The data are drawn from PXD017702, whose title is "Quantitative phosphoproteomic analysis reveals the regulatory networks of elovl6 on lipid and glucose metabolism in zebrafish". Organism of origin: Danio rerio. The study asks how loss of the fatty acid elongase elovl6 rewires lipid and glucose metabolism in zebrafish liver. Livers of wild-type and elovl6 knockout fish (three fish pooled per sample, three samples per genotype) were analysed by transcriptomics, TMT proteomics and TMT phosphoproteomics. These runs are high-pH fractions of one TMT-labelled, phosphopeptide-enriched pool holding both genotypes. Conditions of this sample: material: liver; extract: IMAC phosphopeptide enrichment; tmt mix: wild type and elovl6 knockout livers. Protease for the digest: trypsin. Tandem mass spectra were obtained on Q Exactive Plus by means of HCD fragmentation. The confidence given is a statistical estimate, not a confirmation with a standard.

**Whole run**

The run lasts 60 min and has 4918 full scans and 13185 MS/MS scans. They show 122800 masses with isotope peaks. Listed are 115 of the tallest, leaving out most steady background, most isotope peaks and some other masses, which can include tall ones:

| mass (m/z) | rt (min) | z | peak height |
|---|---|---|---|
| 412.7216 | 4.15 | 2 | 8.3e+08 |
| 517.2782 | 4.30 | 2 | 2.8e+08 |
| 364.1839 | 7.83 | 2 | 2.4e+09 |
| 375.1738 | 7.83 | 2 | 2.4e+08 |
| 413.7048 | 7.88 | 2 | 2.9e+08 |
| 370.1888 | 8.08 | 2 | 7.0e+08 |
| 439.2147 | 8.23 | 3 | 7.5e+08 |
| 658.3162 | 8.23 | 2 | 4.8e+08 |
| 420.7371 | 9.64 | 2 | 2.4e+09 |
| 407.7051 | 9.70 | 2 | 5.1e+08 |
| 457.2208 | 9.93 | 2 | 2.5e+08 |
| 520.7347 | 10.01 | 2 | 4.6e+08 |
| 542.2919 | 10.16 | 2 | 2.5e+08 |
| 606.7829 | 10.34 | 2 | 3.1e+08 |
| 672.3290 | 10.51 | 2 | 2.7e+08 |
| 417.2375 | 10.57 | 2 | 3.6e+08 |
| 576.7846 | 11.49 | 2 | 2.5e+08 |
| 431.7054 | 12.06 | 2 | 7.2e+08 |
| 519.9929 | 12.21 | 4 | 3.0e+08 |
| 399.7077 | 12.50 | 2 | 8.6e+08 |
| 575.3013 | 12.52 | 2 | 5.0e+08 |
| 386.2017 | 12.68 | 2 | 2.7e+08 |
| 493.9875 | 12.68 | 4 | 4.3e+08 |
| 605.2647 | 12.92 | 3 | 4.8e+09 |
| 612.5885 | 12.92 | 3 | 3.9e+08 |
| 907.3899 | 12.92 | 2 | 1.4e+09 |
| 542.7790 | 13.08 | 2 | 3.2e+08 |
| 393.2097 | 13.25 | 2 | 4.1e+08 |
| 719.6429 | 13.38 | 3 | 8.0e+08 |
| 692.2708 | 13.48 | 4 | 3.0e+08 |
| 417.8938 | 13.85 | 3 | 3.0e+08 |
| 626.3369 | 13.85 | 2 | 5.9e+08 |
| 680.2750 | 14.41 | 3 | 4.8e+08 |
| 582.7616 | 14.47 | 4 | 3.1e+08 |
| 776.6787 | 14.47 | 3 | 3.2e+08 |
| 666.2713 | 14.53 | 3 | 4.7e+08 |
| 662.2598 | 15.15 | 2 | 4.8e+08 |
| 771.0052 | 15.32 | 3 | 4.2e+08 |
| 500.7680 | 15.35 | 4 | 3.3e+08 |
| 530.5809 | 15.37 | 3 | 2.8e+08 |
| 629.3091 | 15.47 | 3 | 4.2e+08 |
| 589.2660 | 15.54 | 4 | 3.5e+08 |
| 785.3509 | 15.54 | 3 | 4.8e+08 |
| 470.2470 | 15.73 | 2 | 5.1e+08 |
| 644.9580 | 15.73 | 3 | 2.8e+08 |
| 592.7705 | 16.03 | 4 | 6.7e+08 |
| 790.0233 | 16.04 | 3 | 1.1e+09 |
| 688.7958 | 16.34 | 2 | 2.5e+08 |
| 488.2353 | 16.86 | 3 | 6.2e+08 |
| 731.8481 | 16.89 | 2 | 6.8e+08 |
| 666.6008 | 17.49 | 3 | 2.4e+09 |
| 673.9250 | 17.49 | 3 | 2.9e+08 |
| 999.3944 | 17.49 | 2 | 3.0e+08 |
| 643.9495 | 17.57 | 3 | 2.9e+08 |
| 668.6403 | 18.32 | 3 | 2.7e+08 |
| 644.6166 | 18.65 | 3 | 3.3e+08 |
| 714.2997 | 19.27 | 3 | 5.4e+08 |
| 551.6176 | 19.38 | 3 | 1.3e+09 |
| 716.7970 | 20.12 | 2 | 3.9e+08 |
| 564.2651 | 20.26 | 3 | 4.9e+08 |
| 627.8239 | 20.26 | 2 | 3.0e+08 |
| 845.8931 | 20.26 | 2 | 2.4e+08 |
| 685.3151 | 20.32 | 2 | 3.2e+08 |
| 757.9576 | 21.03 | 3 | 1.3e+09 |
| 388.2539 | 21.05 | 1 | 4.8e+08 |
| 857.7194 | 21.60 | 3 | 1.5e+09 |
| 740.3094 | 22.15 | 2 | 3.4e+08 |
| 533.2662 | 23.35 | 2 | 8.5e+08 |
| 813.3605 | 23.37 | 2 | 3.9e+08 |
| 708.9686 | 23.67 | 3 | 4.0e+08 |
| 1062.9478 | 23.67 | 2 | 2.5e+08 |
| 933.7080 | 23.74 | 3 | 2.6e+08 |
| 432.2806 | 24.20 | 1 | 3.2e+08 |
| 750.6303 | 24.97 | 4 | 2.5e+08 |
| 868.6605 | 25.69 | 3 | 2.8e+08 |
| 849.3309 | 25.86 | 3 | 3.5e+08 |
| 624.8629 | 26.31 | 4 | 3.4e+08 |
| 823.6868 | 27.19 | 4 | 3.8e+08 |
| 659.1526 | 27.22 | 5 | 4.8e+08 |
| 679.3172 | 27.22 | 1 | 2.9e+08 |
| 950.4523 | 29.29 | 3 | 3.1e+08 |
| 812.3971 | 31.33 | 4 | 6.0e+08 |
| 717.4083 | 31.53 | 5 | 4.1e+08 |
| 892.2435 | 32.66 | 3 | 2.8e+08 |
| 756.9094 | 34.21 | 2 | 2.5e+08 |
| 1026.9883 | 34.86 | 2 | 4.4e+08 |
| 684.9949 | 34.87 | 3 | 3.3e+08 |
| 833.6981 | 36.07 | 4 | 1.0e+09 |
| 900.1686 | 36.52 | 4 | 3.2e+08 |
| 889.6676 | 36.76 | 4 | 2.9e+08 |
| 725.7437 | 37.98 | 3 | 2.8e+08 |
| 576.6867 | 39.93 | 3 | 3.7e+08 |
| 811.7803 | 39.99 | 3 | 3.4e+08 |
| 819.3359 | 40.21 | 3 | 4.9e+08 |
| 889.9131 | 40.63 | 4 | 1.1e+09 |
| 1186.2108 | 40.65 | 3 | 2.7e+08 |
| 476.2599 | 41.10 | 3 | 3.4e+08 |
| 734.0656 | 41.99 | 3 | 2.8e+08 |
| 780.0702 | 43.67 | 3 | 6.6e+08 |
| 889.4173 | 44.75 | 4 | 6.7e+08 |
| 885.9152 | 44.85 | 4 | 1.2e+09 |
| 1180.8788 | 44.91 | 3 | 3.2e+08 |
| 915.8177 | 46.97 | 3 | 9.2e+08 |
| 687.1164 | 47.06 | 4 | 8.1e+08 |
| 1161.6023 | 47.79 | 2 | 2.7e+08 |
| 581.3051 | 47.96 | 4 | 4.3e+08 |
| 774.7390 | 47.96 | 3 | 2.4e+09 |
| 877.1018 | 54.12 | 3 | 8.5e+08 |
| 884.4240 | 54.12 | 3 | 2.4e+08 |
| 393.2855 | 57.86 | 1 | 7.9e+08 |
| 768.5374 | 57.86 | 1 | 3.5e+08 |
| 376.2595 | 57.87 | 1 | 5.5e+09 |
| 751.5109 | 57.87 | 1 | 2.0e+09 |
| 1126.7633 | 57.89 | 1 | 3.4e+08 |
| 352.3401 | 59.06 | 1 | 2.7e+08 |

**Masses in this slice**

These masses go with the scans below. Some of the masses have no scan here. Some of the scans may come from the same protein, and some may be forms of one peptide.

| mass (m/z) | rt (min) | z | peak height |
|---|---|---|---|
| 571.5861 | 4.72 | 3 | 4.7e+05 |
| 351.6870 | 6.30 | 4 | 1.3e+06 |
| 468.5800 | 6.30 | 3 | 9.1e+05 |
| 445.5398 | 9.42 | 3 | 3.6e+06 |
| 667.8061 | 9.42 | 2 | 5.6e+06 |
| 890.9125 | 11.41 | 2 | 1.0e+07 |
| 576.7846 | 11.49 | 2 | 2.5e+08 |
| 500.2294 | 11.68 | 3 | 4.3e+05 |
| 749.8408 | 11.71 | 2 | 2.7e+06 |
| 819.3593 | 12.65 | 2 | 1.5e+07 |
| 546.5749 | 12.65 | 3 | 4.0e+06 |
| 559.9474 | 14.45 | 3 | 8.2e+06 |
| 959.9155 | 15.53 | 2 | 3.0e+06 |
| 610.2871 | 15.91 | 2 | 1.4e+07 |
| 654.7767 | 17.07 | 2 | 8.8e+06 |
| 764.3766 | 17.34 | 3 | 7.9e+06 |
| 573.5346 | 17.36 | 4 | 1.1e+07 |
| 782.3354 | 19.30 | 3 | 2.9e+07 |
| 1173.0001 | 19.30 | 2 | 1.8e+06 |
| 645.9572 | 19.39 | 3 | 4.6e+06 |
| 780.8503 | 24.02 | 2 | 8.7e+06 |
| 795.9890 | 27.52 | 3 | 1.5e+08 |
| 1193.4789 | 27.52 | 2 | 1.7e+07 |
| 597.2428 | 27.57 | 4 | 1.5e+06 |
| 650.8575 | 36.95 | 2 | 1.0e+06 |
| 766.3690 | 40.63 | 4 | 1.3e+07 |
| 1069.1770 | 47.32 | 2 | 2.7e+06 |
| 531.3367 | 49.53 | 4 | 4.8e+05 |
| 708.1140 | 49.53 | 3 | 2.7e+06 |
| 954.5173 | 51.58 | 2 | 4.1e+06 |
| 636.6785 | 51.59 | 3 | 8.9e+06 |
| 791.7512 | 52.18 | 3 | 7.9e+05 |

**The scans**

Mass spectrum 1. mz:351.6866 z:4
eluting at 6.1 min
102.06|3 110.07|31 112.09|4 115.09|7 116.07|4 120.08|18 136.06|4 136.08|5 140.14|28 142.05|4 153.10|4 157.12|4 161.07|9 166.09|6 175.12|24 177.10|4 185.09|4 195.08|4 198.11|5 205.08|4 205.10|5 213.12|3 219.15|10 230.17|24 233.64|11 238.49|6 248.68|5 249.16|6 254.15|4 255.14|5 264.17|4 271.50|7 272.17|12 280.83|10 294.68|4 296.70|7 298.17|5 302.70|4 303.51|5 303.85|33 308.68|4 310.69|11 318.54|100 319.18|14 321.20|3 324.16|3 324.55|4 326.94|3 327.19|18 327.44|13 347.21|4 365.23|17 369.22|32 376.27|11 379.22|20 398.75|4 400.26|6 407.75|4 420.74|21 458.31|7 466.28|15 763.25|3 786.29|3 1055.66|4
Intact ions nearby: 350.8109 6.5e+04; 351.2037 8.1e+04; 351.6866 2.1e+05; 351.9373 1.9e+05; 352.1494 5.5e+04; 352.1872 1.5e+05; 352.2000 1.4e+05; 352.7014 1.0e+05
Potential peptides: {"(+229.16)-RPHHT(+79.97)PPPR": 0.99}
Source protein: Nucleoprotein TPR (tpra, A0A8M3AQ68)
Peaks accounted for:
110.07: immonium H
112.09: immonium R-NH3
175.12: y1
230.17: tag ion
233.64: y4^2
255.14: y2-NH3
272.17: y2
310.69: b3^2
327.19: p-H3PO4^4
327.44: p-H3PO4^4 M+1
369.22: y3
379.22: b4^2
420.74: b5-H3PO4^2
466.28: y4

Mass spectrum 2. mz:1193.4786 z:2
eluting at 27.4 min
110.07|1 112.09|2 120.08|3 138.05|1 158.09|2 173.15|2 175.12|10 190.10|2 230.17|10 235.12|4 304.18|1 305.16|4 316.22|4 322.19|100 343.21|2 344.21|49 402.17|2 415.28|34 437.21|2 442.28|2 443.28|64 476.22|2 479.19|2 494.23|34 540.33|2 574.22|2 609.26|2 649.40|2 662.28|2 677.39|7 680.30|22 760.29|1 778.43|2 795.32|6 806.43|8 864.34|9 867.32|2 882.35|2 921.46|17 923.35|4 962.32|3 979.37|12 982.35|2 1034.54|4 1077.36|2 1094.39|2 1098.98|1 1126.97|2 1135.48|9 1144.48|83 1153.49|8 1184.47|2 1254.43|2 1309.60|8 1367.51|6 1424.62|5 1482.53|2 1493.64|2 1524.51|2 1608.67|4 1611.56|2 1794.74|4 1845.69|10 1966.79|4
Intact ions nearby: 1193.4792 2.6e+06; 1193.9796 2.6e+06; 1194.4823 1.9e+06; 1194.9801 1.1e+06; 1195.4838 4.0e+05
Potential peptides: {"(+229.16)-NVPHEDIC(+57.02)DDS(+79.97)DADGDFR": 0.99}
Source protein: Importin subunit alpha (kpna4, Q7ZVY9)
Peaks accounted for:
110.07: immonium H
112.09: immonium R-NH3
120.08: immonium F
158.09: y1-NH3
175.12: y1
230.17: tag ion
235.12: internal PH
304.18: y2-H2O
305.16: y2-NH3
316.22: a1
322.19: y2
344.21: b1
415.28: a2
437.21: y3
443.28: b2
476.22: y4-H2O
479.19: internal PHED
494.23: y4
540.33: b3
609.26: y5
649.40: a4
662.28: y6-H2O
677.39: b4
680.30: y6
778.43: a5
795.32: y7
806.43: b5
864.34: y8-H3PO4
921.46: b6
923.35: y16-H3PO4^2
962.32: y8
979.37: y9-H3PO4
1034.54: b7
1094.39: y10-H3PO4
1144.48: p-H3PO4^2
1184.47: p-H2O^2
1254.43: y11-H3PO4
1309.60: b9
1367.51: y12-H3PO4
1424.62: b10
1482.53: y13-H3PO4
1493.64: b11-H3PO4
1608.67: b12-H3PO4
1794.74: b14-H3PO4
1845.69: y16-H3PO4
1966.79: b16-H3PO4

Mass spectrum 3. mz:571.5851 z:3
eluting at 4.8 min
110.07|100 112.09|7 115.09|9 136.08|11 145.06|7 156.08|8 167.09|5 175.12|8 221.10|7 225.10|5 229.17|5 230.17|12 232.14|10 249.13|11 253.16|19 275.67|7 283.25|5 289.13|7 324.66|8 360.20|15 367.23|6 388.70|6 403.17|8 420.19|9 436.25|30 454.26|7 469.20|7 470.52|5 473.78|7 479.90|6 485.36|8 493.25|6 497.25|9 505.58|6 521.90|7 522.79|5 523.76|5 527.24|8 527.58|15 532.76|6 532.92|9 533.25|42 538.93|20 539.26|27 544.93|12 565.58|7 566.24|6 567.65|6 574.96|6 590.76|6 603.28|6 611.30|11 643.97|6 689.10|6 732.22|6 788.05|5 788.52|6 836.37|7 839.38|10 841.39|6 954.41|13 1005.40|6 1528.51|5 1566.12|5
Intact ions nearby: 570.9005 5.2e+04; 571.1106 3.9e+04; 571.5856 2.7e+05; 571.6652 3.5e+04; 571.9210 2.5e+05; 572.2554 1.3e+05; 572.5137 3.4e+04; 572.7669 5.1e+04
Potential peptides: {"(+229.16)-HS(+79.97)PQDNNNHQGR": 0.99}
Source protein: RNA-binding protein 7 (rbm7, Q6P0F4)
Peaks accounted for:
110.07: immonium H
112.09: immonium R-NH3
175.12: y1
230.17: tag ion
232.14: y2
249.13: y4^2
360.20: y3
367.23: b1
388.70: b5-H3PO4^2
420.19: y7^2
436.25: b2-H3PO4
469.20: y8-NH3^2
497.25: y4
538.93: p-H3PO4^3
539.26: p-H3PO4^3 M+1
565.58: p-H2O^3
603.28: a3
611.30: y5
839.38: y7
954.41: y8

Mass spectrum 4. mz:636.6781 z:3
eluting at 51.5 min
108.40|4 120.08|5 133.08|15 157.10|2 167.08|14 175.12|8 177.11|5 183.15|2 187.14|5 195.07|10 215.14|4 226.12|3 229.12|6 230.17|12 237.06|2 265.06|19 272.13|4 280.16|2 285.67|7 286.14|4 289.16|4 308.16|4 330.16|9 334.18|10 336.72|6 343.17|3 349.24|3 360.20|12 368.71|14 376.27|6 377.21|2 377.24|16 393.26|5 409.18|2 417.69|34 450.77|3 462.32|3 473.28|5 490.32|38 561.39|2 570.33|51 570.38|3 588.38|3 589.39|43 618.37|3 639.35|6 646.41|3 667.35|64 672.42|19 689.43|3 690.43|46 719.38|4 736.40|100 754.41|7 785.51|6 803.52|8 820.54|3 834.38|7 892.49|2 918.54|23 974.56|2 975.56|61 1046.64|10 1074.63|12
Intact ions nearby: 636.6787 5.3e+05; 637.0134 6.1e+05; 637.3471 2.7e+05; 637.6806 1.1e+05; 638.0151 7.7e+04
Potential peptides: {"(+229.16)-FIVTLDGVPS(+79.97)PLANR": 0.99}
Source protein: Zinc finger CCCH domain-containing protein 14 (zc3h14, Q5TYQ8)
Peaks accounted for:
120.08: immonium F
157.10: internal GV
175.12: y1
187.14: internal TL-CO
215.14: internal TL
229.12: internal LD
230.17: tag ion
237.06: internal PS(+79.97)-CO
265.06: internal PS(+79.97)
272.13: y2-NH3
285.67: y5^2
286.14: internal LDG
289.16: y2
330.16: internal TLD
343.17: y3-NH3
349.24: a1
360.20: y3
368.71: y7-H3PO4^2
377.24: b1
409.18: y7-NH3^2
417.69: y7^2
462.32: a2
473.28: y4
490.32: b2
561.39: a3
570.33: y5
589.39: b3
639.35: y6-H3PO4
672.42: b4-H2O
690.43: b4
736.40: y7-H3PO4
785.51: b5-H2O
803.52: b5
834.38: y7
892.49: y9-H3PO4
918.54: b6
975.56: b7
1046.64: a8
1074.63: b8

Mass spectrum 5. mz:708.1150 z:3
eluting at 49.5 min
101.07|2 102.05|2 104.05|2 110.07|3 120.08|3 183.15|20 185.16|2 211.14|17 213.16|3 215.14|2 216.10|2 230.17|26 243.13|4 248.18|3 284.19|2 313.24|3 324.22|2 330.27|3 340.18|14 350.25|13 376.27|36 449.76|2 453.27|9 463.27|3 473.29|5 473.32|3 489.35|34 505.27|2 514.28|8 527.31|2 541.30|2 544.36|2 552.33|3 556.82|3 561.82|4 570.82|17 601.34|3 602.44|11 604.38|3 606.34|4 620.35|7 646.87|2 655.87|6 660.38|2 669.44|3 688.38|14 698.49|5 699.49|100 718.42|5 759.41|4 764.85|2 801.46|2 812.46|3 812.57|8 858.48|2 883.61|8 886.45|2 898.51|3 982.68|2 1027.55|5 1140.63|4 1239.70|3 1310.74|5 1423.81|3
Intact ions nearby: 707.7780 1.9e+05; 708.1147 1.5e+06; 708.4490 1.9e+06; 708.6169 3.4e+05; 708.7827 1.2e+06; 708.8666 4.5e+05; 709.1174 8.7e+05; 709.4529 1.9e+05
Potential peptides: {"SQDK(+229.16)PIELVALPLLK(+229.16)": 0.99}
Source protein: Serine/threonine protein phosphatase 2A regulatory subunit (ppp2r5ea, Q8AXX6)
Peaks accounted for:
101.07: immonium Q
102.05: immonium E
183.15: internal PI-CO
185.16: internal LV-CO
211.14: internal PI
213.16: internal LV
215.14: internal IE-CO
216.10: b2
230.17: tag ion
243.13: internal IE
284.19: internal LVA
324.22: internal LPL
340.18: internal PIE
350.25: y4^2
376.27: y1
449.76: b6^2
453.27: internal PIEL
473.29: internal DK(+229.16)
489.35: y2
505.27: b7-H2O^2
514.28: b7^2
552.33: internal PIELV
561.82: b8-H2O^2
570.82: b8^2
601.34: internal QDK(+229.16)
602.44: y3
620.35: b9^2
646.87: b10-H2O^2
655.87: b10^2
660.38: a4
669.44: y10^2
688.38: b4
699.49: y4
812.57: y5
883.61: y6
898.51: b6
982.68: y7
1027.55: b7
1140.63: b8
1239.70: b9
1310.74: b10
1423.81: b11

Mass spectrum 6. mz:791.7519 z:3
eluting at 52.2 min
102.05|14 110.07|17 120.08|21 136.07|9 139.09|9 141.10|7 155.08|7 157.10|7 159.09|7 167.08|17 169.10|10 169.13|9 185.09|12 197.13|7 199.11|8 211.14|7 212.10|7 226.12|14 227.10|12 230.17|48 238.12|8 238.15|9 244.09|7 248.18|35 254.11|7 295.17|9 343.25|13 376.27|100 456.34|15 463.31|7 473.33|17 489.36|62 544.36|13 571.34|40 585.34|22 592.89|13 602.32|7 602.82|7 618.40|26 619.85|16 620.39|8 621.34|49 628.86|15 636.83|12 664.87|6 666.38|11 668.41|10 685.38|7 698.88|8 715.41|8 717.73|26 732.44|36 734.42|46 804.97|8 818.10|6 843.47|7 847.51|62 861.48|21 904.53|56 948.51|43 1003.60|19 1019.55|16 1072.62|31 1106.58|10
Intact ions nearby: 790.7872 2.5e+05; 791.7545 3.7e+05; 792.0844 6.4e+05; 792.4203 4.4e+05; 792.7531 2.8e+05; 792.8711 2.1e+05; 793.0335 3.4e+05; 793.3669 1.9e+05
Potential peptides: {"(+229.16)-LYDILGVS(+79.97)PSASENELK(+229.16)": 0.85, "(+229.16)-LYDLLGVS(+79.97)PSASENELK(+229.16)": 0.15}
Mass alone cannot separate the I and L versions.
Source protein: DnaJ homolog subfamily A member 2 (dnaja2a, Q7ZUP5)
Peaks accounted for (top candidate):
102.05: immonium E
136.07: immonium Y
157.10: internal GV
167.08: internal PS-H2O
185.09: internal PS
230.17: tag ion
244.09: internal EN
343.25: b1
376.27: y1
489.36: y2
602.32: y9^2
602.82: y9^2 M+1
618.40: y3
621.34: b3
636.83: y10-H3PO4^2
715.41: y4-NH3
732.44: y4
734.42: b4
843.47: y5-H2O
847.51: b5
861.48: y5
904.53: b6
948.51: y6
1003.60: b7
1019.55: y7
1072.62: b8-H3PO4
1106.58: y8

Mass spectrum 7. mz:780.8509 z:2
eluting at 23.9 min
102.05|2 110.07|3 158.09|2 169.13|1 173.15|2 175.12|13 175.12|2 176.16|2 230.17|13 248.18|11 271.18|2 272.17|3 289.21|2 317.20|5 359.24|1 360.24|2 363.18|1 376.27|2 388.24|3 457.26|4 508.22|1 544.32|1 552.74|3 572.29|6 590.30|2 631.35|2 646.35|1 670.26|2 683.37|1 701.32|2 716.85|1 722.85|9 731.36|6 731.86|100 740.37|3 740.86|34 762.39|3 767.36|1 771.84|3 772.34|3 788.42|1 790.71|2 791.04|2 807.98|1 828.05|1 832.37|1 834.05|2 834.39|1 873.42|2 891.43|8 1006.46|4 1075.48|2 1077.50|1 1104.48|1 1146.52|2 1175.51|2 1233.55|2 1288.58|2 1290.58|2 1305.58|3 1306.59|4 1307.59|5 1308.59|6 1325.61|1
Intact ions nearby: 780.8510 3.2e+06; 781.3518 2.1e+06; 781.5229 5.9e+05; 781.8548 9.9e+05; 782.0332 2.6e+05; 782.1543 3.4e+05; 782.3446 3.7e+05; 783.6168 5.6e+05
Potential peptides: {"(+229.16)-SAS(+79.97)DEMSNAAIR": 0.99}
Source protein: Zinc finger CCCH domain-containing protein 14 (zc3h14, Q5TYQ8)
Peaks accounted for:
102.05: immonium E
158.09: y1-NH3
175.12: y1
230.17: tag ion
271.18: y2-NH3
289.21: a1
317.20: b1
359.24: y3
360.24: a2
388.24: b2
457.26: b3-H3PO4
544.32: y5
572.29: b4-H3PO4
631.35: y6
670.26: b4
701.32: b5-H3PO4
731.86: p-H3PO4^2
762.39: y7
771.84: p-H2O^2
772.34: p-NH3^2
832.37: b6-H3PO4
873.42: y8-H2O
891.43: y8
1006.46: y9
1075.48: y10-H3PO4
1104.48: b9-H3PO4
1146.52: y11-H3PO4
1175.51: b10-H3PO4

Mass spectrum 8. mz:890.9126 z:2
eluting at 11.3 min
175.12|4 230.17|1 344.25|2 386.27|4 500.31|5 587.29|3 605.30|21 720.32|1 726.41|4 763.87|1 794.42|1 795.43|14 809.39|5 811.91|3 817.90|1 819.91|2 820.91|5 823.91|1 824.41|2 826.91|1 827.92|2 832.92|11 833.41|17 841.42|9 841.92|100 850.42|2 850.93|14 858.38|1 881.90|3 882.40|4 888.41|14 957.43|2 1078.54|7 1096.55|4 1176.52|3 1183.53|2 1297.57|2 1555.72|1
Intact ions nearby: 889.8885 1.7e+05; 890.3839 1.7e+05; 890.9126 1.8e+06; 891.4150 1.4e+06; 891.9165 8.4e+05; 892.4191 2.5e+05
Potential peptides: {"(+229.16)-RNPES(+79.97)PADGTGSQR": 0.99}
Source protein: Protein HEXIM1 (hexim1, A5D8S8)
Peaks accounted for:
175.12: y1
386.27: b1
500.31: b2
587.29: y6-H2O
605.30: y6
720.32: y7
726.41: b4
795.43: b5-H3PO4
841.92: p-H3PO4^2
881.90: p-H2O^2
882.40: p-NH3^2
888.41: y9
957.43: y10-H3PO4
1078.54: b8-H3PO4
1176.52: b8
1183.53: y12-H3PO4
1297.57: y13-H3PO4

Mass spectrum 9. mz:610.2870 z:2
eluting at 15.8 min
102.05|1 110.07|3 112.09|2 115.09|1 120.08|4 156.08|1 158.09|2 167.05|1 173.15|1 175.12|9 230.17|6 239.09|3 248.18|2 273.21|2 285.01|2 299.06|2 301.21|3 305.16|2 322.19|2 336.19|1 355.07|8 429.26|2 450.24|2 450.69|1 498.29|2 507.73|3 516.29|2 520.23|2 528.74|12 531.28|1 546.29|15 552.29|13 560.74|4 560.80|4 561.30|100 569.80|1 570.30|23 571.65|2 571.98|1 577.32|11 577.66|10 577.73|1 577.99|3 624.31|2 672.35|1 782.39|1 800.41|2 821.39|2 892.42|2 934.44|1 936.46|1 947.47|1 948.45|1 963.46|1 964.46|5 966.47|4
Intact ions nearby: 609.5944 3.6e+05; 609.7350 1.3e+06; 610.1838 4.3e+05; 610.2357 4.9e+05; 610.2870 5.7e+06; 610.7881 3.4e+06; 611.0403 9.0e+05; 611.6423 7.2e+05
Potential peptides: {"(+229.16)-AQS(+79.97)SSQFR": 0.55, "(+229.16)-AQSS(+79.97)SQFR": 0.25, "(+229.16)-AQSSS(+79.97)QFR": 0.15}
Same sequence; the site is what is uncertain.
Source protein: Serine/threonine protein phosphatase 2A regulatory subunit (ppp2r5ea, Q8AXX6)
Peaks accounted for (top candidate):
112.09: immonium R-NH3
120.08: immonium F
158.09: y1-NH3
175.12: y1
230.17: tag ion
273.21: a1
301.21: b1
305.16: y2-NH3
322.19: y2
429.26: b2
450.24: y3
498.29: b3-H3PO4
561.30: p-H3PO4^2
624.31: y5
672.35: b5-H3PO4
800.41: b6-H3PO4
821.39: y7-H3PO4
947.47: b7-H3PO4

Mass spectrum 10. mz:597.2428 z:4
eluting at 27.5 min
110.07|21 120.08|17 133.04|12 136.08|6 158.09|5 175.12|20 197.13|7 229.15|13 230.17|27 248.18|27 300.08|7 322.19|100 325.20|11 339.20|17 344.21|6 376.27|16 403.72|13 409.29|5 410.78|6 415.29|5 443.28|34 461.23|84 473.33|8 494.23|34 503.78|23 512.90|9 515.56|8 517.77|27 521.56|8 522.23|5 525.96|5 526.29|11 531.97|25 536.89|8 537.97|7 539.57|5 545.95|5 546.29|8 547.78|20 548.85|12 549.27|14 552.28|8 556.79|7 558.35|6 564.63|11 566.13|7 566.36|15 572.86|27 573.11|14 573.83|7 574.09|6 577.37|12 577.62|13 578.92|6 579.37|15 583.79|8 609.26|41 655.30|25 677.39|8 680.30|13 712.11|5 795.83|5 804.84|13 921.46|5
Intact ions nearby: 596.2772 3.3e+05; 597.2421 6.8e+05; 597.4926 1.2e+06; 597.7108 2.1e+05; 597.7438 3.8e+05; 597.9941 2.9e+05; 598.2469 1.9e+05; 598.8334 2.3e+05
The same neutral mass as scan 2, at another charge and at about the same time. Recurring here: scan 2's b2, b4, b6, y1, y2, y4, y5 and y6.
Potential peptides: {"(+229.16)-NVPHEDIC(+57.02)DDS(+79.97)DADGDFR": 0.99}
Source protein: Importin subunit alpha (kpna4, Q7ZVY9)
Peaks accounted for:
110.07: immonium H
120.08: immonium F
133.04: immonium C(cam)
158.09: y1-NH3
175.12: y1
197.13: internal VP
230.17: tag ion
322.19: y2
339.20: b4^2
344.21: b1
403.72: b5^2
415.29: a2
443.28: b2
461.23: b6^2
494.23: y4
517.77: b7^2
609.26: y5
655.30: b9^2
677.39: b4
680.30: y6
804.84: b12-H3PO4^2
921.46: b6

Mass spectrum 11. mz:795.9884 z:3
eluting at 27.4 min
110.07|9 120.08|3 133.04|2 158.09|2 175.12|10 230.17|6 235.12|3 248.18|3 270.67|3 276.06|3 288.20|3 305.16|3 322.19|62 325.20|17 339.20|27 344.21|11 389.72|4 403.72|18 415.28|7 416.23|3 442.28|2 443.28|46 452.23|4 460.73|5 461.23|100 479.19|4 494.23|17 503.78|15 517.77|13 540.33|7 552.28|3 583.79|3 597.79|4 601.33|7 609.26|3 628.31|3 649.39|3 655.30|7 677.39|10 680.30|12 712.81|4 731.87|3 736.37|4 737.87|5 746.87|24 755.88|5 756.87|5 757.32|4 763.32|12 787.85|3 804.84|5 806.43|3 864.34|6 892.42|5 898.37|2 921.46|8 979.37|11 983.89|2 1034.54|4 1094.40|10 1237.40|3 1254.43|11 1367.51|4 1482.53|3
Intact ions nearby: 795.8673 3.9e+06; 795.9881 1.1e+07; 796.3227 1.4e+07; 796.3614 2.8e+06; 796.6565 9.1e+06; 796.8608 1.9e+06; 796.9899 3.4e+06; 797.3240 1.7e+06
Same neutral mass as scan 2, in a different charge state and at about the same time. The peaks in common include that scan's b5, b6, b7, y1, y2, y4, y5 and y6.
Potential peptides: {"(+229.16)-NVPHEDIC(+57.02)DDS(+79.97)DADGDFR": 0.99}
Source protein: Importin subunit alpha (kpna4, Q7ZVY9)
Peaks accounted for:
110.07: immonium H
120.08: immonium F
133.04: immonium C(cam)
158.09: y1-NH3
175.12: y1
230.17: tag ion
235.12: internal PH
276.06: internal C(+57.02)D
305.16: y2-NH3
322.19: y2
339.20: b4^2
344.21: b1
403.72: b5^2
415.28: a2
443.28: b2
452.23: b6-H2O^2
461.23: b6^2
479.19: internal PHED
494.23: y4
517.77: b7^2
540.33: b3
597.79: b8^2
609.26: y5
649.39: a4
655.30: b9^2
677.39: b4
680.30: y6
712.81: b10^2
763.32: p-H3PO4^3
804.84: b12-H3PO4^2
806.43: b5
864.34: y8-H3PO4
921.46: b6
979.37: y9-H3PO4
983.89: b16-H3PO4^2
1034.54: b7
1094.40: y10-H3PO4
1254.43: y11-H3PO4
1367.51: y12-H3PO4
1482.53: y13-H3PO4

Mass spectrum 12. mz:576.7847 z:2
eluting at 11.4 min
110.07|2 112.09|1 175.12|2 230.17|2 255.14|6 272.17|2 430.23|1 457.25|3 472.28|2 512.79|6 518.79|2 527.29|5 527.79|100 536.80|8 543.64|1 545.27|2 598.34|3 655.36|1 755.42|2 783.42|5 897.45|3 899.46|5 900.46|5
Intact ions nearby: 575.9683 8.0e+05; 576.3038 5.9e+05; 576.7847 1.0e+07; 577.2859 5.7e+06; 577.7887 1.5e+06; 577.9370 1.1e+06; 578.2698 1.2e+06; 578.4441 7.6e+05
Potential peptides: {"(+229.16)-S(+79.97)ASAPASPR": 0.70, "(+229.16)-SAS(+79.97)APASPR": 0.30}
Same sequence; the site is what is uncertain.
Source protein: Catenin delta-2 isoform X1 (ctnnd2a, A0AB32TBQ9)
Peaks accounted for (top candidate):
112.09: immonium R-NH3
175.12: y1
230.17: tag ion
255.14: y2-NH3
272.17: y2
527.29: y5
527.79: p-H3PO4^2
598.34: y6
783.42: b7-H3PO4

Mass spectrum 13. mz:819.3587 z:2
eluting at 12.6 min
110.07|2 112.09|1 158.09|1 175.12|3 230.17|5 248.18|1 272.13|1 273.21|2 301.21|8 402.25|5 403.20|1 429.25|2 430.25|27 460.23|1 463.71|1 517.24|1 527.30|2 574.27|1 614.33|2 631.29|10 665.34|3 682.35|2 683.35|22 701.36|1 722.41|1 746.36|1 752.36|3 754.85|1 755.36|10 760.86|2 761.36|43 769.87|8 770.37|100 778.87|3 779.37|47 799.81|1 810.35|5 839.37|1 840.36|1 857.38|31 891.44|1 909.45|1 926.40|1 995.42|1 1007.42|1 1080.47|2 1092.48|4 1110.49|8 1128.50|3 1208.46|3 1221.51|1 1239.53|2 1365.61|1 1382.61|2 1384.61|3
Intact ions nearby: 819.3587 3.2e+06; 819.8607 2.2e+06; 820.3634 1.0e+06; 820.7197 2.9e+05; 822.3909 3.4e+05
Potential peptides: {"(+229.16)-AEPSS(+79.97)PEGGGGGGGGR": 0.99}
Source protein: Steroid hormone receptor ERR1 isoform X1 (esrra, A0A8M2B8J1)
Peaks accounted for:
112.09: immonium R-NH3
158.09: y1-NH3
175.12: y1
230.17: tag ion
272.13: y3-NH3
273.21: a1
301.21: b1
402.25: a2
403.20: y5
430.25: b2
460.23: y6
463.71: y12-H3PO4^2
517.24: y7
527.30: b3
574.27: y8
614.33: b4
631.29: y9
683.35: b5-H3PO4
770.37: p-H3PO4^2
810.35: p-H2O^2
839.37: y11-H2O
840.36: y11-NH3
857.38: y11
909.45: b7-H3PO4
926.40: y12-H3PO4
1007.42: b7
1110.49: y14-H3PO4
1208.46: y14
1239.53: y15-H3PO4

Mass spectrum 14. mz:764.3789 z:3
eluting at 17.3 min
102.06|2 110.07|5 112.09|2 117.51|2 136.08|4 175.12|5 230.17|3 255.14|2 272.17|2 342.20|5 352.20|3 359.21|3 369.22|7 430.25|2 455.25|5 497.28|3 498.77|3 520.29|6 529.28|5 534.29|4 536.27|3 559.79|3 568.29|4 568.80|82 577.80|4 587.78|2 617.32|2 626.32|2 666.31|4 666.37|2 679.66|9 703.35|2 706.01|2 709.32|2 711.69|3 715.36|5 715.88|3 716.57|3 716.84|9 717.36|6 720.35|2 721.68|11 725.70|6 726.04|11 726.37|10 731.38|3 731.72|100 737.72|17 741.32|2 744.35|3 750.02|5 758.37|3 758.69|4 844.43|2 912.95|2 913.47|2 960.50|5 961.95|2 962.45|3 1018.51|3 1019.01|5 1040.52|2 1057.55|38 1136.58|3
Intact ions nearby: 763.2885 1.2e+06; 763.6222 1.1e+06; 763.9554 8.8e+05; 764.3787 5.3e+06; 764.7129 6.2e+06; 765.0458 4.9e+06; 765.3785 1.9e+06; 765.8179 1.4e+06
Potential peptides: {"(+229.16)-EAPRPESAS(+79.97)PPASAQHPPR": 0.99}
Source protein: Serine/arginine-rich splicing factor 5 (srsf5b, Q6DHJ0)
Peaks accounted for:
102.06: immonium E
110.07: immonium H
112.09: immonium R-NH3
175.12: y1
230.17: tag ion
255.14: y2-NH3
272.17: y2
342.20: b4^2
352.20: y3-NH3
359.21: b1
369.22: y3
430.25: b2
455.25: b6^2
498.77: b7^2
529.28: y10^2
534.29: b8^2
568.80: b9-H3PO4^2
666.31: b10^2
666.37: b4-NH3
731.72: p-H3PO4^3
758.37: p-H2O^3
758.69: p-NH3^3
844.43: b15-H3PO4^2
912.95: b16-H3PO4^2
960.50: y9
961.95: b16^2
962.45: b16^2 M+1
1040.52: y10-NH3
1057.55: y10
1136.58: b9-H3PO4

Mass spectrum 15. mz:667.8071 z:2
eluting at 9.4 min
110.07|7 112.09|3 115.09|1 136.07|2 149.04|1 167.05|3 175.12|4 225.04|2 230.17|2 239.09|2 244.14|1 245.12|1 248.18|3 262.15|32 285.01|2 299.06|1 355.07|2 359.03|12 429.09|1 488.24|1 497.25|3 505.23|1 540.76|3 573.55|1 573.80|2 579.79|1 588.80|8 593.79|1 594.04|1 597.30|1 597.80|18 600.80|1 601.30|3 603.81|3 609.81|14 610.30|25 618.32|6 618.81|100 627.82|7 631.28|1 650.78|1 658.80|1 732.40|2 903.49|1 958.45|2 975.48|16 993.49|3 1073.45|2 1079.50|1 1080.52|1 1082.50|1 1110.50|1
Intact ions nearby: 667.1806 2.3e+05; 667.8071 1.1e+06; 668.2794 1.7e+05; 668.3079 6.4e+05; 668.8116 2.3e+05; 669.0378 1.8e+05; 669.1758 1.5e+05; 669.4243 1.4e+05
Potential peptides: {"(+229.16)-YGRGS(+79.97)QDSR": 0.99}
Source protein: Serine/arginine-rich splicing factor 5 (srsf5b, Q6DHJ0)
Peaks accounted for:
112.09: immonium R-NH3
136.07: immonium Y
175.12: y1
230.17: tag ion
244.14: y2-H2O
245.12: y2-NH3
262.15: y2
488.24: b7-H3PO4^2
505.23: y4
618.81: p-H3PO4^2
631.28: y6-H3PO4
658.80: p-H2O^2
732.40: b5-H3PO4
975.48: b7-H3PO4
1073.45: b7

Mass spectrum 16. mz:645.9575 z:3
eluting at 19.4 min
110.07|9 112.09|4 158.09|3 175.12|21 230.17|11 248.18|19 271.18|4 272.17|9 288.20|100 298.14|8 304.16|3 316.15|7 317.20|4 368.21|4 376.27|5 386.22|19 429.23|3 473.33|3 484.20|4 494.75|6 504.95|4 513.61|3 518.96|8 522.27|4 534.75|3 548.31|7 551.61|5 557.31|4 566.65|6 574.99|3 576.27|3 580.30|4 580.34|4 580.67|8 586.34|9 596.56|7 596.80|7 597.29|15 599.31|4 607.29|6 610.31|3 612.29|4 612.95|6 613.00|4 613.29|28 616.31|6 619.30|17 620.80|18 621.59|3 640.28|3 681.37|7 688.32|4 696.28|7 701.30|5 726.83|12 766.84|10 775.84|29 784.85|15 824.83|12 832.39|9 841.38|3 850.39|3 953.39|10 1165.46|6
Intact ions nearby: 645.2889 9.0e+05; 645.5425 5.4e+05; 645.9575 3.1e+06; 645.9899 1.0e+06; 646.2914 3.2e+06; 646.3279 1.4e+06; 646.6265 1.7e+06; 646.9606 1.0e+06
Potential peptides: {"(+229.16)-SS(+79.97)PDHDRPNMSDLR": 0.98}
Source protein: Uncharacterized protein isoform X1 (LOC100148751, A0A8M1QHQ9)
Peaks accounted for:
110.07: immonium H
112.09: immonium R-NH3
158.09: y1-NH3
175.12: y1
230.17: tag ion
271.18: y2-NH3
288.20: y2
298.14: internal SDL-H2O
316.15: internal SDL
317.20: b1
386.22: b2-H3PO4
484.20: b2
494.75: y8^2
612.29: y10-NH3^2
613.29: p-H3PO4^3
620.80: y10^2
640.28: p-NH3^3
696.28: b4
726.83: y12^2
775.84: b12-H3PO4^2
824.83: b12^2
832.39: y7
850.39: b6-H3PO4

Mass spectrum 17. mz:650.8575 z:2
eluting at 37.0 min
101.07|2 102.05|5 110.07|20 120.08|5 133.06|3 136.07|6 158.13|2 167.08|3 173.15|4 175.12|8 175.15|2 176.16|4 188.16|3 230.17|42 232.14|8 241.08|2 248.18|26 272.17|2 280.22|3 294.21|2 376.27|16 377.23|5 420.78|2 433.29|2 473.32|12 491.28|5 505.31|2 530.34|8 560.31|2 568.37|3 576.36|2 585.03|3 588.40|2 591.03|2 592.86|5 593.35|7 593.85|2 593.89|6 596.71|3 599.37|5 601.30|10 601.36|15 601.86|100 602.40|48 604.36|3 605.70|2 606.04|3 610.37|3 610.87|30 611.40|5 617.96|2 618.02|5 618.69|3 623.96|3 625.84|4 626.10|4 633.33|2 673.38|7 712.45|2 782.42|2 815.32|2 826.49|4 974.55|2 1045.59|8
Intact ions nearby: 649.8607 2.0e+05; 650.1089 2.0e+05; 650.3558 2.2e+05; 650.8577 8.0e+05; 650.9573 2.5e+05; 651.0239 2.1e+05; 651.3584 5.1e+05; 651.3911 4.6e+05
Potential peptides: {"(+229.16)-FNLS(+79.97)GPK(+229.16)": 0.99}
Source protein: Neuroblast differentiation-associated protein AHNAK (si:ch211-125o16.4, A0A8M2B557)
Peaks accounted for:
120.08: immonium F
230.17: tag ion
376.27: y1
377.23: b1
473.32: y2
491.28: b2
530.34: y3
576.36: a3
599.37: y4-H3PO4
601.86: p-H3PO4^2
604.36: b3
673.38: b4-H3PO4
712.45: y5-H3PO4
826.49: y6-H3PO4

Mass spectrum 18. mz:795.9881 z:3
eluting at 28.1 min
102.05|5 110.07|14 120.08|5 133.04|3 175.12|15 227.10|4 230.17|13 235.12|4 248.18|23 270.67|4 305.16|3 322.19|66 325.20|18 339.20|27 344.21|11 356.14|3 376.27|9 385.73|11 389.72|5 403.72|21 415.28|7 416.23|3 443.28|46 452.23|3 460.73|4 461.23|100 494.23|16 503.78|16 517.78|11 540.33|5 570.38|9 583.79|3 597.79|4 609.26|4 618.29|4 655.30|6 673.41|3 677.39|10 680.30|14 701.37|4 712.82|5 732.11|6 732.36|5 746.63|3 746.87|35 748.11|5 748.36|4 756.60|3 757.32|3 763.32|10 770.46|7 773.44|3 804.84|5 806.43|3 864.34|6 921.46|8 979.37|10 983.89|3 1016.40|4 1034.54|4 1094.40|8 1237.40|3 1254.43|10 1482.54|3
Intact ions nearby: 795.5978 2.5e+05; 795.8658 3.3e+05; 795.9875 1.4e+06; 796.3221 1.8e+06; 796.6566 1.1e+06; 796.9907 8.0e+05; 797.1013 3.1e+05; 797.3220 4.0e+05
The same neutral mass as scan 2, at another charge. Recurring here: that scan's b5, b6, b7, y1, y2, y4, y5 and y6.
Potential peptides: {"(+229.16)-NVPHEDIC(+57.02)DDS(+79.97)DADGDFR": 0.99}
Source protein: Importin subunit alpha (kpna4, Q7ZVY9)
Peaks accounted for:
102.05: immonium E
110.07: immonium H
120.08: immonium F
133.04: immonium C(cam)
175.12: y1
230.17: tag ion
235.12: internal PH
305.16: y2-NH3
322.19: y2
339.20: b4^2
344.21: b1
403.72: b5^2
415.28: a2
443.28: b2
452.23: b6-H2O^2
461.23: b6^2
494.23: y4
517.78: b7^2
540.33: b3
597.79: b8^2
609.26: y5
655.30: b9^2
677.39: b4
680.30: y6
712.82: b10^2
763.32: p-H3PO4^3
804.84: b12-H3PO4^2
806.43: b5
864.34: y8-H3PO4
921.46: b6
979.37: y9-H3PO4
983.89: b16-H3PO4^2
1034.54: b7
1094.40: y10-H3PO4
1254.43: y11-H3PO4
1482.54: y13-H3PO4

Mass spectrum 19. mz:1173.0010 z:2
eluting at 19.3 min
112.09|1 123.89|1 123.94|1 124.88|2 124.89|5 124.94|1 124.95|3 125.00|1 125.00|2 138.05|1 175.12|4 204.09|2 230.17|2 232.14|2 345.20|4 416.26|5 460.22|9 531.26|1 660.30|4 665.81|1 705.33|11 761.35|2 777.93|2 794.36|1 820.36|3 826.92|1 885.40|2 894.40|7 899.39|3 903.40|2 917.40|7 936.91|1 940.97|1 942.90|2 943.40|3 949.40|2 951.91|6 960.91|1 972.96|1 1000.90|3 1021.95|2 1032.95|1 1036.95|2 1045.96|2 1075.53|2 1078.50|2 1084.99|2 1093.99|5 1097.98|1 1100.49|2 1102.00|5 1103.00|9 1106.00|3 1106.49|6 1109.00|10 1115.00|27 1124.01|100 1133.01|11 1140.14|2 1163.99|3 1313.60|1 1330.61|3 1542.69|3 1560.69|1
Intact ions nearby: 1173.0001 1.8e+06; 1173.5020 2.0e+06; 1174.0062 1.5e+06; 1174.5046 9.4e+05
Potential peptides: {"(+229.16)-DDAETSS(+79.97)PQREDC(+57.02)EALGR": 0.80, "(+229.16)-DDAETS(+79.97)SPQREDC(+57.02)EALGR": 0.20}
Same sequence; the site is what is uncertain.
Source protein: Uncharacterized protein zfhx2 isoform X1 (zfhx2, A0A8M1PYY4)
Peaks accounted for (top candidate):
112.09: immonium R-NH3
175.12: y1
230.17: tag ion
232.14: y2
345.20: b1
416.26: y4
460.22: b2
531.26: b3
660.30: b4
665.81: y11^2
705.33: y6
761.35: b5
794.36: y14-H3PO4^2
820.36: y7
894.40: y16-H3PO4^2
917.40: b7-H3PO4
943.40: y16^2
949.40: y8
1036.95: b17-H3PO4^2
1124.01: p-H3PO4^2
1163.99: p-H2O^2
1313.60: y11-NH3
1330.61: y11
1542.69: b12-H3PO4

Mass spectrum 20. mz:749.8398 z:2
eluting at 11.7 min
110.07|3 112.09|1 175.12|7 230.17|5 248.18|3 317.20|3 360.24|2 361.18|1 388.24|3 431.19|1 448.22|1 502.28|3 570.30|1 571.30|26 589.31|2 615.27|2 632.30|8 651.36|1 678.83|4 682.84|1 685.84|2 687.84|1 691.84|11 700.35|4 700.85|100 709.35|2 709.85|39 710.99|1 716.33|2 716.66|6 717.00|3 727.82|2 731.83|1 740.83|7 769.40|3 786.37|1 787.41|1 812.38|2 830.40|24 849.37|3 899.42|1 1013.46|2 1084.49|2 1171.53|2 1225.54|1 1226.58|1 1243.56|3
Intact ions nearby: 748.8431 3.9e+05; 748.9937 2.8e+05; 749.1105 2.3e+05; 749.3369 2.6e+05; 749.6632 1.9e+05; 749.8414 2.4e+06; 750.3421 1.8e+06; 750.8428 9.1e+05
Potential peptides: {"(+229.16)-SANS(+79.97)PTPSSGER": 0.98}
Source protein: RNA binding motif protein 12 (rbm12, Q6XLI5)
Peaks accounted for:
112.09: immonium R-NH3
175.12: y1
230.17: tag ion
317.20: b1
360.24: a2
361.18: y3
388.24: b2
431.19: y4-NH3
448.22: y4
502.28: b3
571.30: b4-H3PO4
615.27: y6-NH3
632.30: y6
700.85: p-H3PO4^2
740.83: p-H2O^2
769.40: b6-H3PO4
812.38: y8-H2O
830.40: y8
849.37: b6-H2O
899.42: y9-H3PO4
1013.46: y10-H3PO4
1084.49: y11-H3PO4
1226.58: b11-H3PO4

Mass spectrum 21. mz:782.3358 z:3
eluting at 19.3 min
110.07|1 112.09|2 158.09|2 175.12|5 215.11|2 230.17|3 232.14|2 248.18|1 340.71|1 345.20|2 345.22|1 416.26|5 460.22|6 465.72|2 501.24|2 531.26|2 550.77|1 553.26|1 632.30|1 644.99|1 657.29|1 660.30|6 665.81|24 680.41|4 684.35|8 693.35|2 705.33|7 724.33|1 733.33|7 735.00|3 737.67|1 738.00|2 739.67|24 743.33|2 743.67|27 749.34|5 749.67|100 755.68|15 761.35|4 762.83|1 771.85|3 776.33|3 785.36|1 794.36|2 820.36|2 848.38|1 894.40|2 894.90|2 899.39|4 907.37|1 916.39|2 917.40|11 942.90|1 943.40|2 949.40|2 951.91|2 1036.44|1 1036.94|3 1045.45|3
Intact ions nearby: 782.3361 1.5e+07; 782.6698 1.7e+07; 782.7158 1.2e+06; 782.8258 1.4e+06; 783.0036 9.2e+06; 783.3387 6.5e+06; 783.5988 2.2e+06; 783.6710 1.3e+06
Potential peptides: {"(+229.16)-DDAETSS(+79.97)PQREDC(+57.02)EALGR": 0.98}
Source protein: Uncharacterized protein zfhx2 isoform X1 (zfhx2, A0A8M1PYY4)
Peaks accounted for:
112.09: immonium R-NH3
158.09: y1-NH3
175.12: y1
215.11: y2-NH3
230.17: tag ion
232.14: y2
345.20: b1
345.22: y3
416.26: y4
460.22: b2
531.26: b3
553.26: y9^2
657.29: y11-NH3^2
660.30: b4
665.81: y11^2
705.33: y6
743.33: b5-H2O
749.67: p-H3PO4^3
761.35: b5
771.85: b12-H3PO4^2
776.33: p-H2O^3
794.36: y14-H3PO4^2
820.36: y7
848.38: b6
894.40: y16-H3PO4^2
894.90: y16-H3PO4^2 M+1
916.39: b14-H3PO4^2
917.40: b7-H3PO4
943.40: y16^2
949.40: y8
951.91: b15-H3PO4^2
1036.94: b17-H3PO4^2

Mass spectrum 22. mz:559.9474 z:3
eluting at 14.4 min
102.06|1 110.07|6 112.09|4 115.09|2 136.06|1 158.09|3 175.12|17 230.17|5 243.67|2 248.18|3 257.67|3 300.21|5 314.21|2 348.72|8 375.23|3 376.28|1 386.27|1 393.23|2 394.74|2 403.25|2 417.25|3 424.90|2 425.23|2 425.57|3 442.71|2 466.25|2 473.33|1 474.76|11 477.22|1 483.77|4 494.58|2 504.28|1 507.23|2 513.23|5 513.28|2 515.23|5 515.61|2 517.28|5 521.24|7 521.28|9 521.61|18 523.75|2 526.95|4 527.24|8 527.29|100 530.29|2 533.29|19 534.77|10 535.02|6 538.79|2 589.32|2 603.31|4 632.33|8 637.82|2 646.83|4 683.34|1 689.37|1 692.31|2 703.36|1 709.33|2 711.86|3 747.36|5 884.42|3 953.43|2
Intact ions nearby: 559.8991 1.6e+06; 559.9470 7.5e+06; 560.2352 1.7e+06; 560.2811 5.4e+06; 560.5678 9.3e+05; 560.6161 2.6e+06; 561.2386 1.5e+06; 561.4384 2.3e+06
Potential peptides: {"(+229.16)-RQLS(+79.97)HDQESLR": 0.99}
Source protein: Rho GTPase-activating protein 21 isoform X1 (arhgap21b, F1QST2)
Peaks accounted for:
102.06: immonium E
110.07: immonium H
112.09: immonium R-NH3
158.09: y1-NH3
175.12: y1
230.17: tag ion
257.67: b2^2
314.21: b3^2
348.72: b4-H3PO4^2
375.23: y3
386.27: b1
417.25: b5-H3PO4^2
442.71: y7^2
474.76: b6-H3PO4^2
477.22: y8-H3PO4^2
504.28: y4
523.75: b6^2
527.29: p-H3PO4^3
538.79: b7-H3PO4^2
603.31: b8-H3PO4^2
632.33: y5
646.83: b9-H3PO4^2
703.36: b10-H3PO4^2
747.36: y6
884.42: y7

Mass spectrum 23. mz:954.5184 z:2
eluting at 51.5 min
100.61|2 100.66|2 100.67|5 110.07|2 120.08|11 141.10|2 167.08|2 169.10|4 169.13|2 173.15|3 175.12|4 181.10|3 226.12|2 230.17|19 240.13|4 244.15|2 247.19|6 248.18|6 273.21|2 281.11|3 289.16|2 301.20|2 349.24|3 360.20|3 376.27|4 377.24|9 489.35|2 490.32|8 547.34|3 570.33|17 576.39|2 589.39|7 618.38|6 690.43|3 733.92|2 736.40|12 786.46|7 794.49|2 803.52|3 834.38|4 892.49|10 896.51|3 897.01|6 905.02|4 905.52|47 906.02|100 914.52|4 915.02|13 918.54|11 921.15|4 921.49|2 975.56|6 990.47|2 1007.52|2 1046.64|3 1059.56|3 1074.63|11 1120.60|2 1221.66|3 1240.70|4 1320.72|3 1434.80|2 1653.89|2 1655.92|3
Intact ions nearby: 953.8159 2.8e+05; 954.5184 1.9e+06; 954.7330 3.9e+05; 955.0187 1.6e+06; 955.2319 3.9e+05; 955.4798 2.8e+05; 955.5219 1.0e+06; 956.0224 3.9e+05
The same neutral mass as scan 4, at another charge and at about the same time. Recurring here: scan 4's b6, b7, b8, y1, y2, y3, y5 and y7.
Potential peptides: {"(+229.16)-FIVTLDGVPS(+79.97)PLANR": 0.99}
Source protein: Zinc finger CCCH domain-containing protein 14 (zc3h14, Q5TYQ8)
Peaks accounted for:
120.08: immonium F
175.12: y1
230.17: tag ion
289.16: y2
349.24: a1
360.20: y3
377.24: b1
490.32: b2
570.33: y5
589.39: b3
690.43: b4
736.40: y7-H3PO4
803.52: b5
834.38: y7
892.49: y9-H3PO4
905.52: p-H3PO4^2
906.02: p-H3PO4^2 M+1
918.54: b6
975.56: b7
990.47: y9
1007.52: y10-H3PO4
1046.64: a8
1074.63: b8
1120.60: y11-H3PO4
1221.66: y12-H3PO4
1240.70: b10-H3PO4
1320.72: y13-H3PO4

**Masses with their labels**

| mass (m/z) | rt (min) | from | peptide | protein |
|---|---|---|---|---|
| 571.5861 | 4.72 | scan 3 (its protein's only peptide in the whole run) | (+229.16)-HS(+79.97)PQDNNNHQGR | rbm7 (rests on one peptide) |
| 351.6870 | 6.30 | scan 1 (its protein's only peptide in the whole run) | (+229.16)-RPHHT(+79.97)PPPR | tpra (rests on one peptide) |
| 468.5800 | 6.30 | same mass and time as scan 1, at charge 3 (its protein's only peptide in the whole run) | (+229.16)-RPHHT(+79.97)PPPR | tpra (rests on one peptide) |
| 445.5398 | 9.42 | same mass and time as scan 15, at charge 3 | (+229.16)-YGRGS(+79.97)QDSR | srsf5b |
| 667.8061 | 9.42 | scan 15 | (+229.16)-YGRGS(+79.97)QDSR | srsf5b |
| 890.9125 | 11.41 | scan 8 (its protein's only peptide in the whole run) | (+229.16)-RNPES(+79.97)PADGTGSQR | hexim1 (rests on one peptide) |
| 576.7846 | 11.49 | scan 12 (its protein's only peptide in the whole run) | (+229.16)-S(+79.97)ASAPASPR (site uncertain) | ctnnd2a (rests on one peptide) |
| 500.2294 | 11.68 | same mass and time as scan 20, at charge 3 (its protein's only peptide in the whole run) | (+229.16)-SANS(+79.97)PTPSSGER | rbm12 (rests on one peptide) |
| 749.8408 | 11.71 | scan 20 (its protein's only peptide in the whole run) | (+229.16)-SANS(+79.97)PTPSSGER | rbm12 (rests on one peptide) |
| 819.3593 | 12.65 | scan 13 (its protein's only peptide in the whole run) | (+229.16)-AEPSS(+79.97)PEGGGGGGGGR | esrra (rests on one peptide) |
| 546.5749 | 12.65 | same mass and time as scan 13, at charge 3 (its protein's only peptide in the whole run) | (+229.16)-AEPSS(+79.97)PEGGGGGGGGR | esrra (rests on one peptide) |
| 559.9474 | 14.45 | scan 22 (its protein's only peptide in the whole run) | (+229.16)-RQLS(+79.97)HDQESLR | arhgap21b (rests on one peptide) |
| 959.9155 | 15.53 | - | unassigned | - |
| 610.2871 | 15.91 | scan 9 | (+229.16)-AQS(+79.97)SSQFR (site uncertain) | ppp2r5ea |
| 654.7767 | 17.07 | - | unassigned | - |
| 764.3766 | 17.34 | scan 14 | (+229.16)-EAPRPESAS(+79.97)PPASAQHPPR | srsf5b |
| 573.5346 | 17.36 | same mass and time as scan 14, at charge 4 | (+229.16)-EAPRPESAS(+79.97)PPASAQHPPR | srsf5b |
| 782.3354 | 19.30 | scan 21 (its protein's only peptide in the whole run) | (+229.16)-DDAETSS(+79.97)PQREDC(+57.02)EALGR | zfhx2 (rests on one peptide) |
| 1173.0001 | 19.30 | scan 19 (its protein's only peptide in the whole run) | (+229.16)-DDAETSS(+79.97)PQREDC(+57.02)EALGR (site uncertain) | zfhx2 (rests on one peptide) |
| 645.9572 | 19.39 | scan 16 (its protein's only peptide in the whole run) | (+229.16)-SS(+79.97)PDHDRPNMSDLR | Uncharacterized protein isoform X1 (A0A8M1QHQ9) (rests on one peptide) |
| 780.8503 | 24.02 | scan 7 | (+229.16)-SAS(+79.97)DEMSNAAIR | zc3h14 |
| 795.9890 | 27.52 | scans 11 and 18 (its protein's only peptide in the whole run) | (+229.16)-NVPHEDIC(+57.02)DDS(+79.97)DADGDFR | kpna4 (rests on one peptide) |
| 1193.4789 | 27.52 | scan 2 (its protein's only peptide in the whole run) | (+229.16)-NVPHEDIC(+57.02)DDS(+79.97)DADGDFR | kpna4 (rests on one peptide) |
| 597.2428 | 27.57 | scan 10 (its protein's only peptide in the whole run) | (+229.16)-NVPHEDIC(+57.02)DDS(+79.97)DADGDFR | kpna4 (rests on one peptide) |
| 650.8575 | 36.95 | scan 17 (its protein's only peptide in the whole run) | (+229.16)-FNLS(+79.97)GPK(+229.16) | si:ch211-125o16.4 (rests on one peptide) |
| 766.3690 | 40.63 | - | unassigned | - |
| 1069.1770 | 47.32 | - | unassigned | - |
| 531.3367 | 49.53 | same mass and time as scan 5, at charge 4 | SQDK(+229.16)PIELVALPLLK(+229.16) | ppp2r5ea |
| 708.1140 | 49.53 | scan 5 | SQDK(+229.16)PIELVALPLLK(+229.16) | ppp2r5ea |
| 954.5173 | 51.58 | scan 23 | (+229.16)-FIVTLDGVPS(+79.97)PLANR | zc3h14 |
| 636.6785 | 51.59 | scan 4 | (+229.16)-FIVTLDGVPS(+79.97)PLANR | zc3h14 |
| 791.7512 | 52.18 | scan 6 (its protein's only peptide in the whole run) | (+229.16)-LYDILGVS(+79.97)PSASENELK(+229.16) | dnaja2a (rests on one peptide) |

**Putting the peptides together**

- Scans 4, 7 and 23: 2 peptides of Zinc finger CCCH domain-containing protein 14 (zc3h14, Q5TYQ8). These scans cover residues 336-347 and 456-470 of its 669 residues.
- Scans 5 and 9: 2 peptides of Serine/threonine protein phosphatase 2A regulatory subunit (ppp2r5ea, Q8AXX6). These scans cover residues 30-52 of its 468 residues.
- Scans 14 and 15: 2 peptides of Serine/arginine-rich splicing factor 5 (srsf5b, Q6DHJ0). These scans cover residues 92-100 and 239-257 of its 285 residues.